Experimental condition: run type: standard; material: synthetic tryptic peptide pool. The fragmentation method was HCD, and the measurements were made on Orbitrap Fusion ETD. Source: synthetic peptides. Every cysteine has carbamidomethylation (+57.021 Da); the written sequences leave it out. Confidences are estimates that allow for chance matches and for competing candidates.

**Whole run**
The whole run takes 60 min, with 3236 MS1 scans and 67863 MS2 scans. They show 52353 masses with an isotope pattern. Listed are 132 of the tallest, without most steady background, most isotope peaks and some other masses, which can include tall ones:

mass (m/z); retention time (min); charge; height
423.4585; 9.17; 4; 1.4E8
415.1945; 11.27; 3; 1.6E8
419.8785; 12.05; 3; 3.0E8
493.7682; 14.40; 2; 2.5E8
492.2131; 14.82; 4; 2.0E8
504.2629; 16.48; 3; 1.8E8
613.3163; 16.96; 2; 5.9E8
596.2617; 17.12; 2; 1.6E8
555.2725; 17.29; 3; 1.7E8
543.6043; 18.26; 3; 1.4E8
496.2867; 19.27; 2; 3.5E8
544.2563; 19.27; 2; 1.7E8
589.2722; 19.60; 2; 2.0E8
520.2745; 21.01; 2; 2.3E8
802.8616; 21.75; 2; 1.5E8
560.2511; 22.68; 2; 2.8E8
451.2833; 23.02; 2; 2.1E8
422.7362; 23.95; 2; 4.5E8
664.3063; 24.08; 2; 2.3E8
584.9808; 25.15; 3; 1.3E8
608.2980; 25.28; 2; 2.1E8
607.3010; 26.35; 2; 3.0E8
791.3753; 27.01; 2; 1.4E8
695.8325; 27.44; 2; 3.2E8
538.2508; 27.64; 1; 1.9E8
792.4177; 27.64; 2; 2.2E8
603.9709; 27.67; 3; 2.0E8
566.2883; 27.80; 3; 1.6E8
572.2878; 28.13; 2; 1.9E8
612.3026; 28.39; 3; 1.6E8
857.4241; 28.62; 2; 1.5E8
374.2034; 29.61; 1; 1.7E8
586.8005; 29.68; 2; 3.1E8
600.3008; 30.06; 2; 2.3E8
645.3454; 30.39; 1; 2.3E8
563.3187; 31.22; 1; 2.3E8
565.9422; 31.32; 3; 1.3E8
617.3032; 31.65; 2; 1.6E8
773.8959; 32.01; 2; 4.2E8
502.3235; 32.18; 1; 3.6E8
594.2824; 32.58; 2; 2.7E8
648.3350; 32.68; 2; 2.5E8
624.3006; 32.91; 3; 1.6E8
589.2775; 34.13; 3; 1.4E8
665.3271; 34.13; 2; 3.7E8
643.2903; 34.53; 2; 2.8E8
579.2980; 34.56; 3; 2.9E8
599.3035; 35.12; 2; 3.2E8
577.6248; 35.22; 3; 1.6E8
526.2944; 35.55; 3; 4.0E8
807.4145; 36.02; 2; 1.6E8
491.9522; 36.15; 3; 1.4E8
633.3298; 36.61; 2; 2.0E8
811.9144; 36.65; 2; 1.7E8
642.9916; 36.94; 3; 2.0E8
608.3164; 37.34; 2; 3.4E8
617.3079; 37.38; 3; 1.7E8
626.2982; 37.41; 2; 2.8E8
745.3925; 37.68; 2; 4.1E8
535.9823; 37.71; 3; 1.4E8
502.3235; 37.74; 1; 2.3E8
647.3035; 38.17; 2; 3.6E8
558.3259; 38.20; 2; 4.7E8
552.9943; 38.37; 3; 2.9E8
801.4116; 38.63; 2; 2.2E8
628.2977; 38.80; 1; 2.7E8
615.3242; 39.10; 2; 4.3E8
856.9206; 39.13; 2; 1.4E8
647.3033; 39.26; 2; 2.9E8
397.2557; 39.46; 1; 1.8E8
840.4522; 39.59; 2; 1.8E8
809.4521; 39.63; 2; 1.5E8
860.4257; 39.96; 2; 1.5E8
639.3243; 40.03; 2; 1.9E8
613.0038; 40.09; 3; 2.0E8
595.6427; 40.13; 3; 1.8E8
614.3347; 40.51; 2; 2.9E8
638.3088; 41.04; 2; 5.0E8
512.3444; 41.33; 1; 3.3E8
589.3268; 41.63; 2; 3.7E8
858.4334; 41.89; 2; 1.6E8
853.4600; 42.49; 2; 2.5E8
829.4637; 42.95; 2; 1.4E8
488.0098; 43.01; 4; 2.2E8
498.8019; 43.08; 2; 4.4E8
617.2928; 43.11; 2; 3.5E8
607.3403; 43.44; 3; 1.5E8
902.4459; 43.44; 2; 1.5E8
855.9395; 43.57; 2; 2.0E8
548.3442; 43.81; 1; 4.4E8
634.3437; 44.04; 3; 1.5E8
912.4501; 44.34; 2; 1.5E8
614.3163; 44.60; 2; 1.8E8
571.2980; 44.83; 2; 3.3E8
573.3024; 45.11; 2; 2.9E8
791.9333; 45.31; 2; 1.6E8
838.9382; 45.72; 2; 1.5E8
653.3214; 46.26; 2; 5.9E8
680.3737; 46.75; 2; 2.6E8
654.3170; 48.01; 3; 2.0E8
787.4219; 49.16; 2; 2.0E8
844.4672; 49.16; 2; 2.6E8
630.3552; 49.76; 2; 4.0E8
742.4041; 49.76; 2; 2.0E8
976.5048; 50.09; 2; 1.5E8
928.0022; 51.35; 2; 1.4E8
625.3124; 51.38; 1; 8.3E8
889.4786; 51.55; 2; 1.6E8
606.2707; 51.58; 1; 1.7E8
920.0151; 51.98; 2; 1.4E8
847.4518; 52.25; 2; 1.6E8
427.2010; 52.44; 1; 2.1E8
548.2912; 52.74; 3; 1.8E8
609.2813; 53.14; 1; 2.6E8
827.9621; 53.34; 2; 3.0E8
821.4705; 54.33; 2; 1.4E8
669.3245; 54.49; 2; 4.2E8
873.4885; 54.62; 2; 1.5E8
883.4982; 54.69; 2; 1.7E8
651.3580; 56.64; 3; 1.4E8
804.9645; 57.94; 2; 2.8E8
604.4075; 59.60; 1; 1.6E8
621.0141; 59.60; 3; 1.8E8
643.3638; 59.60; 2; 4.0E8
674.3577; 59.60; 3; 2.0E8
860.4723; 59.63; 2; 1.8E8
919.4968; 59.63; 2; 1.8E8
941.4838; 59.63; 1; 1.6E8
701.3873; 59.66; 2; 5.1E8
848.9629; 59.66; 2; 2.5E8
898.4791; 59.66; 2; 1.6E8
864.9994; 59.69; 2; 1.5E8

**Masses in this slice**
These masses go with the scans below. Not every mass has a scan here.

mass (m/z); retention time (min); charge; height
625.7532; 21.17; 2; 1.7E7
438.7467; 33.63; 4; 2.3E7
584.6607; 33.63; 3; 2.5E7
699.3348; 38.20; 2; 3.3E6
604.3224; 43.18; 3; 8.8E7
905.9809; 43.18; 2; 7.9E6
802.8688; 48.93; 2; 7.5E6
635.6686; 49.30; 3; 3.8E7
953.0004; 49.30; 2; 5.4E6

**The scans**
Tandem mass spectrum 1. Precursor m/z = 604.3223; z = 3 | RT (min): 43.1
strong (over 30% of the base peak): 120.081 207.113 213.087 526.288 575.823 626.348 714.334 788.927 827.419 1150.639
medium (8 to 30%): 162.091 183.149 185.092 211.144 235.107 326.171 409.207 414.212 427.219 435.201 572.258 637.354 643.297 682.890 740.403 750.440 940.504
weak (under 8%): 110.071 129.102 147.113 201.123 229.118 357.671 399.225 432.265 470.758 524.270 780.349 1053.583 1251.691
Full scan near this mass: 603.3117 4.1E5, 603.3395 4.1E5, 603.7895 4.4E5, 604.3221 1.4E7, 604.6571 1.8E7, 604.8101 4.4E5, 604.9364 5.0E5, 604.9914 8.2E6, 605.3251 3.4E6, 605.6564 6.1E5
Call: FSPDITPIILAAHCQK, almost certain, 99%
Peak labels: {"526.288": "y14³⁺", "575.823": "y10²⁺", "1150.639": "y10", "207.113": "a2", "714.334": "y6", "120.081": "imm(F)", "213.087": "internal PD", "827.419": "y7", "626.348": "y11²⁺", "788.927": "y14²⁺", "740.403": "y13²⁺", "427.219": "internal PDIT", "643.297": "y5", "326.171": "internal PDI", "235.107": "b2", "940.504": "y8", "637.354": "internal PDITPI", "572.258": "y4", "682.890": "y12²⁺", "414.212": "y7²⁺", "435.201": "y3", "185.092": "internal SP", "211.144": "internal PI", "183.149": "internal PI-CO", "1251.691": "y11", "524.270": "internal PDITP", "470.758": "y8²⁺", "357.671": "y6²⁺", "229.118": "internal DI", "129.102": "y1-H2O", "147.113": "y1", "110.071": "imm(H)", "1053.583": "y9", "201.123": "internal DI-CO"}

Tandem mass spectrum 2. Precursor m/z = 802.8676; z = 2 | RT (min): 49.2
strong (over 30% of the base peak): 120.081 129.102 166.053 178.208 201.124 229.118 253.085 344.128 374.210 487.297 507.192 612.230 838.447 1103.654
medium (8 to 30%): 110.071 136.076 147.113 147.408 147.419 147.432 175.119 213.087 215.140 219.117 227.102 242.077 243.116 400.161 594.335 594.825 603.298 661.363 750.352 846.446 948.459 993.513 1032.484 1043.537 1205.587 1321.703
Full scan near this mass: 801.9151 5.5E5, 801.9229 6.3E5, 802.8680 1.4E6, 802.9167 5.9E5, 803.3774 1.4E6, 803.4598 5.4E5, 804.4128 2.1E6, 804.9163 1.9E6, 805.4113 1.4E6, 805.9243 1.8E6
Call: VEFNLKDFPDFSM[Oxidation], almost certain, 99%
Peak labels: {"253.085": "y2", "120.081": "imm(F)", "166.053": "y1", "229.118": "b2", "612.230": "y5", "201.124": "a2", "993.513": "b8", "603.298": "b5", "400.161": "y3", "846.446": "b7", "1205.587": "b10"}

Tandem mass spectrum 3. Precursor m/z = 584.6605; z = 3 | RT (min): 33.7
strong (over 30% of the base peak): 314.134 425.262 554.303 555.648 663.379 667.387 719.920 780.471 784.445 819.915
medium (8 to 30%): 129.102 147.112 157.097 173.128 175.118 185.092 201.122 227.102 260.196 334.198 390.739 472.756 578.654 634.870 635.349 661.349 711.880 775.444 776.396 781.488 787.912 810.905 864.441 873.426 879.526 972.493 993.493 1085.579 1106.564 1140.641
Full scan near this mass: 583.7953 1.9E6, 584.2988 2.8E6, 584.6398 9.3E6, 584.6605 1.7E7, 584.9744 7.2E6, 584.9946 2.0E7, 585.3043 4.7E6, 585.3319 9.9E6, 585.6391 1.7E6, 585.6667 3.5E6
Call: SPELGKSSSVLLEHLR, almost certain, 99%
Peak labels: {"667.387": "y5", "554.303": "y4", "780.471": "y6", "663.379": "y12²⁺", "555.648": "y15³⁺", "719.920": "y13²⁺", "425.262": "y3", "784.445": "y14²⁺", "314.134": "b3", "972.493": "b10", "185.092": "b2", "390.739": "y6²⁺", "157.097": "a2", "334.198": "y5²⁺", "873.426": "b9", "1085.579": "b11", "634.870": "y11²⁺", "578.654": "parent-H2O³⁺", "775.444": "y14-H2O²⁺", "1140.641": "y10", "175.118": "y1", "781.488": "y6 iso1", "227.102": "internal PE"}

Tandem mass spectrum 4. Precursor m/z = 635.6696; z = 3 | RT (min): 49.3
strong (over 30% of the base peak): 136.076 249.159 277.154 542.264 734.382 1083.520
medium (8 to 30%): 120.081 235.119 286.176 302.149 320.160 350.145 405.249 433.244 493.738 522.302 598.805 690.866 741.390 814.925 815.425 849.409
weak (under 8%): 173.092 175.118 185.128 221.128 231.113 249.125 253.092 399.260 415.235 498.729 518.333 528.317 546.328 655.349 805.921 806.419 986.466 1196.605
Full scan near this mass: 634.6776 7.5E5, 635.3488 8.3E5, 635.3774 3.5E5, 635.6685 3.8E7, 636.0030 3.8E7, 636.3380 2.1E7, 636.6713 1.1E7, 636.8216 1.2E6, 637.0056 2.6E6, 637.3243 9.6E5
Call: YLFTALLPHDPDLAYR, almost certain, 99%
Peak labels: {"249.159": "a2", "1083.520": "y9", "136.076": "imm(Y)", "542.264": "y9²⁺", "734.382": "y6", "277.154": "b2", "815.425": "y14²⁺ iso1", "814.925": "y14²⁺", "493.738": "y8²⁺", "302.149": "internal FTA-H2O", "433.244": "internal LFTA", "286.176": "internal TAL", "849.409": "y7", "741.390": "y13²⁺", "120.081": "imm(F)", "522.302": "y4", "320.160": "internal FTA", "235.119": "internal PH", "598.805": "y10²⁺", "350.145": "internal PHD", "690.866": "y12²⁺", "986.466": "y8", "1196.605": "y10", "231.113": "internal FT-H2O", "399.260": "internal TALL", "249.125": "internal FT", "655.349": "y11²⁺", "221.128": "internal FT-CO", "173.092": "internal TA", "806.419": "y14-H2O²⁺ iso1", "805.921": "y14-H2O²⁺", "185.128": "internal AL", "253.092": "internal HD", "175.118": "y1"}

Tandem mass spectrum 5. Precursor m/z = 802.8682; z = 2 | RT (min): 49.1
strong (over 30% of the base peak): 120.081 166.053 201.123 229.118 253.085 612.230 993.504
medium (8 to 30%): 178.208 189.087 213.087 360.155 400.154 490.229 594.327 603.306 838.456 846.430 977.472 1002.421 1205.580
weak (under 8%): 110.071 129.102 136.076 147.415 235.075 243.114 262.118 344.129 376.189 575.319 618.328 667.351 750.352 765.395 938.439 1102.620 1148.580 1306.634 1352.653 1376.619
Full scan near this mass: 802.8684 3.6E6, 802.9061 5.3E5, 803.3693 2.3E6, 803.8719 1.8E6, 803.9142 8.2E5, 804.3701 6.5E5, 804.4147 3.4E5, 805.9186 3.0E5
Same precursor as scan 2 and at about the same time. The peaks in common include scan 2's b2, b7, b8, b10, y1, y2, y3 and y5.
Call: VEFNLKDFPDFSM[Oxidation], almost certain, 99%
Peak labels: {"253.085": "y2", "166.053": "y1", "612.230": "y5", "229.118": "b2", "120.081": "imm(F)", "201.123": "a2", "993.504": "b8", "1002.421": "y8", "189.087": "y2-CH4SO", "846.430": "b7", "1205.580": "b10", "400.154": "y3", "213.087": "internal PD", "360.155": "internal DFP", "490.229": "b4", "1376.619": "y11", "1352.653": "b11", "235.075": "y2-H2O", "262.118": "internal FN", "376.189": "b3"}

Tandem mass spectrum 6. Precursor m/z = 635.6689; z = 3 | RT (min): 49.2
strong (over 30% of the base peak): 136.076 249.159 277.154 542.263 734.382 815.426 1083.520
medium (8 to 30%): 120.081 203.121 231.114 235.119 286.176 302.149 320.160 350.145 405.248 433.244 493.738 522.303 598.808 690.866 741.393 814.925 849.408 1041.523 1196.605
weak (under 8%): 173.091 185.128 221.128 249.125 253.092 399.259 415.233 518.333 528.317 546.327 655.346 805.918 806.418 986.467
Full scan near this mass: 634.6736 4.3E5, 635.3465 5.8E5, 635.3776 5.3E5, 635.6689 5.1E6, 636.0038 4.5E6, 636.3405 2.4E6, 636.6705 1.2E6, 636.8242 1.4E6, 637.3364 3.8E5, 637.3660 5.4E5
Same precursor as scan 4 and at about the same time. Recurring here: that scan's y9, y9²⁺, y10, y10²⁺, y11²⁺, y12²⁺, y13²⁺ and y14²⁺.
Call: YLFTALLPHDPDLAYR, almost certain, 99%
Peak labels: {"249.159": "a2", "1083.520": "y9", "136.076": "imm(Y)", "542.263": "y9²⁺", "734.382": "y6", "277.154": "b2", "815.426": "y14²⁺ iso1", "814.925": "y14²⁺", "120.081": "imm(F)", "286.176": "internal TAL", "433.244": "internal LFTA", "302.149": "internal FTA-H2O", "493.738": "y8²⁺", "849.408": "y7", "522.303": "y4", "741.393": "y13²⁺", "235.119": "internal PH", "320.160": "internal FTA", "690.866": "y12²⁺", "598.808": "y10²⁺", "231.114": "internal FT-H2O", "350.145": "internal PHD", "1196.605": "y10", "986.467": "y8", "399.259": "internal TALL", "655.346": "y11²⁺", "173.091": "internal TA", "806.418": "y14-NH3²⁺", "249.125": "internal FT", "221.128": "internal FT-CO", "253.092": "internal HD", "185.128": "internal AL", "805.918": "y14-H2O²⁺"}

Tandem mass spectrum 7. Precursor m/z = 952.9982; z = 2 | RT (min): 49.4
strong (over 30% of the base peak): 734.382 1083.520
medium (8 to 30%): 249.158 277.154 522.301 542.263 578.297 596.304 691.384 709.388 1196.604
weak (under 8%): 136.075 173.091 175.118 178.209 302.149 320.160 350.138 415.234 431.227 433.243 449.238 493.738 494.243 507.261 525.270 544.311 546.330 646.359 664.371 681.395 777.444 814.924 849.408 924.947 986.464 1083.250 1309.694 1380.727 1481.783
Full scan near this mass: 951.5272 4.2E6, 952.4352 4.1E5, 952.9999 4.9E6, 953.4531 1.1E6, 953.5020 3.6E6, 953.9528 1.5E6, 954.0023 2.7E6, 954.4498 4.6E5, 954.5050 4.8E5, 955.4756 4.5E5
The same neutral mass as scan 6, in a different charge state and at about the same time. Shared peaks include scan 6's y6, y7, y8, y8²⁺, y9, y9²⁺, y10 and y14²⁺.
Call: YLFTALLPHDPDLAYR, almost certain, 99%
Peak labels: {"1083.520": "y9", "734.382": "y6", "522.301": "y4", "1196.604": "y10", "709.388": "b6", "277.154": "b2", "596.304": "b5", "542.263": "y9²⁺", "578.297": "b5-H2O", "249.158": "a2", "691.384": "b6-H2O", "1309.694": "y11", "849.408": "y7", "136.075": "imm(Y)", "507.261": "b4-H2O", "681.395": "a6", "986.464": "y8", "175.118": "y1", "433.243": "internal LFTA", "1380.727": "y12", "302.149": "internal FTA-H2O", "494.243": "y8²⁺ iso1", "1481.783": "y13", "320.160": "internal FTA", "525.270": "b4", "173.091": "internal TA", "493.738": "y8²⁺", "814.924": "y14²⁺"}

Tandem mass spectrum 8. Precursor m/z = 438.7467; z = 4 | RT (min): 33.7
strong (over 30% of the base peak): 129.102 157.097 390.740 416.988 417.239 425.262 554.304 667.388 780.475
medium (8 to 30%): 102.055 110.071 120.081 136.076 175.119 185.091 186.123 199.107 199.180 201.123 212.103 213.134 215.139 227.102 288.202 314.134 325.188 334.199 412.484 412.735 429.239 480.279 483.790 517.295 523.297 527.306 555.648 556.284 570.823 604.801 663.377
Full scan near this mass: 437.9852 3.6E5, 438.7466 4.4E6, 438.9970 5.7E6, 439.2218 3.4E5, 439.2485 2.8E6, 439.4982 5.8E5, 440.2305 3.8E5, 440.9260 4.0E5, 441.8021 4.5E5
Same neutral mass as scan 3, in a different charge state and at about the same time. Shared peaks include that scan's y3, y4, y5, y5²⁺, y6, y6²⁺, y12²⁺ and y15³⁺.
Call: SPELGKSSSVLLEHLR, almost certain, 99%
Peak labels: {"416.988": "y15⁴⁺", "667.388": "y5", "554.304": "y4", "417.239": "y15⁴⁺ iso1", "780.475": "y6", "425.262": "y3", "157.097": "a2", "390.740": "y6²⁺", "185.091": "b2", "110.071": "imm(H)", "227.102": "internal PE", "555.648": "y15³⁺", "663.377": "y12²⁺", "480.279": "y13³⁺", "334.199": "y5²⁺", "288.202": "y2", "213.134": "y3²⁺", "175.119": "y1", "523.297": "y14³⁺", "199.107": "internal PE-CO", "102.055": "imm(E)", "325.188": "y5-H2O²⁺", "483.790": "y8²⁺", "570.823": "y10²⁺", "186.123": "internal GK", "314.134": "b3", "527.306": "y9²⁺"}

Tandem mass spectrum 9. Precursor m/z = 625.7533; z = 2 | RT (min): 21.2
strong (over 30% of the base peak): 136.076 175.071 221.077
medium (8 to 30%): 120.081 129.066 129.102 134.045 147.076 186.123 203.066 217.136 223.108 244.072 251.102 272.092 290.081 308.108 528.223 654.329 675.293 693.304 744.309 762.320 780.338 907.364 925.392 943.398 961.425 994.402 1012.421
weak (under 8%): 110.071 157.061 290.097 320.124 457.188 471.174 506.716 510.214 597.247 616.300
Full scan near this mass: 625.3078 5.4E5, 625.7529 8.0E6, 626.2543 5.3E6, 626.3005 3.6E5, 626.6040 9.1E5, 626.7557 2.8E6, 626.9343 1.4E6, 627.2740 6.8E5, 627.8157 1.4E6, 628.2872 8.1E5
Call: ECGKAFSYSSD, almost certain, 99%
Peak labels: {"221.077": "y2", "136.076": "imm(Y)", "175.071": "internal SS", "134.045": "y1", "308.108": "y3", "762.320": "b7-H2O", "675.293": "b6-H2O", "925.392": "b8-H2O", "961.425": "y9", "203.066": "y2-H2O", "528.223": "b5-H2O", "147.076": "internal SS-CO", "120.081": "imm(F)", "223.108": "internal SY-CO", "1012.421": "b9-H2O", "943.398": "b8", "251.102": "internal SY", "290.081": "b2", "186.123": "internal GK", "693.304": "b6", "780.338": "b7", "290.097": "y3-H2O", "506.716": "b9-H2O²⁺", "157.061": "internal SS-H2O", "457.188": "b4-H2O", "471.174": "y4"}

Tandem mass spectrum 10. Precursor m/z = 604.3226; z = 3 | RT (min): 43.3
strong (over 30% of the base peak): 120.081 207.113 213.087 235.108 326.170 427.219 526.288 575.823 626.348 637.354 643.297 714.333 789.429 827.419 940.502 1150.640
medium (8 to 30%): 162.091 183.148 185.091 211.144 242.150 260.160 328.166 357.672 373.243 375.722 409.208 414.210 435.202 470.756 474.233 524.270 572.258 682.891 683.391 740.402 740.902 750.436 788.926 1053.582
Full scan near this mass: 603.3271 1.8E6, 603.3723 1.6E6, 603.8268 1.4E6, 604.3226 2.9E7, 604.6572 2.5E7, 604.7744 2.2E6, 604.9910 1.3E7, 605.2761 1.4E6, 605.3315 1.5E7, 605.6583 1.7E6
Same precursor as scan 1 and at about the same time. The peaks in common include that scan's y9, y10, y10²⁺, y11²⁺, y12²⁺, y13²⁺, y14²⁺ and y14³⁺.
Call: FSPDITPIILAAHCQK, almost certain, 99%
Peak labels: {"526.288": "y14³⁺", "575.823": "y10²⁺", "120.081": "imm(F)", "207.113": "a2", "714.333": "y6", "1150.640": "y10", "213.087": "internal PD", "827.419": "y7", "643.297": "y5", "626.348": "y11²⁺", "427.219": "internal PDIT", "789.429": "y14²⁺ iso1", "940.502": "y8", "235.108": "b2", "326.170": "internal PDI", "637.354": "internal PDITPI", "788.926": "y14²⁺", "740.902": "y13²⁺ iso1", "740.402": "y13²⁺", "572.258": "y4", "683.391": "y12²⁺ iso1", "435.202": "y3", "682.891": "y12²⁺", "414.210": "y7²⁺", "185.091": "internal SP", "211.144": "internal PI", "524.270": "internal PDITP", "183.148": "internal PI-CO", "1053.582": "y9", "470.756": "y8²⁺", "357.672": "y6²⁺"}

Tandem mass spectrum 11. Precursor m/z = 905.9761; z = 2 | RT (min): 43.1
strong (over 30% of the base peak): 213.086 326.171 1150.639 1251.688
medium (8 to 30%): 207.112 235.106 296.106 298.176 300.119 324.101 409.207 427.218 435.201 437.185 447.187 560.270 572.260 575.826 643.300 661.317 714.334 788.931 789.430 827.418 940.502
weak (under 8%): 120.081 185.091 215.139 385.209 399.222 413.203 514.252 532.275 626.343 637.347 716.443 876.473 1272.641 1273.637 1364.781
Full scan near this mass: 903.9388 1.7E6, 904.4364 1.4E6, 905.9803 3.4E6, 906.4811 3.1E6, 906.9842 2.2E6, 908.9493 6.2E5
Same neutral mass as scan 1, at another charge and at about the same time. The peaks in common include that scan's y6, y7, y8, y10, y10²⁺, y11, y11²⁺ and y14²⁺.
Call: FSPDITPIILAAHCQK, almost certain, 99%
Peak labels: {"1150.639": "y10", "213.086": "internal PD", "1251.688": "y11", "326.171": "internal PDI", "789.430": "y14²⁺ iso1", "643.300": "y5", "427.218": "internal PDIT", "572.260": "y4", "714.334": "y6", "827.418": "y7", "788.931": "y14²⁺", "940.502": "y8", "575.826": "y10²⁺", "235.106": "b2", "207.112": "a2", "661.317": "b6", "300.119": "internal SPD", "435.201": "y3", "560.270": "b5", "447.187": "b4", "120.081": "imm(F)", "413.203": "internal SPDI", "532.275": "a5", "1364.781": "y12", "626.343": "y11²⁺", "637.347": "internal PDITPI", "185.091": "internal SP", "215.139": "internal IT"}

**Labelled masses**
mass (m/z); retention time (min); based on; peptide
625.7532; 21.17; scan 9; ECGKAFSYSSD
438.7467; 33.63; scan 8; SPELGKSSSVLLEHLR
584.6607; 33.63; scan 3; SPELGKSSSVLLEHLR
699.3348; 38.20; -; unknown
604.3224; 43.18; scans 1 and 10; FSPDITPIILAAHCQK
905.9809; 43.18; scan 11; FSPDITPIILAAHCQK
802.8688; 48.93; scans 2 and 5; VEFNLKDFPDFSM[Oxidation]
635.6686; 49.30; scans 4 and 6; YLFTALLPHDPDLAYR
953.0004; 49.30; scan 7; YLFTALLPHDPDLAYR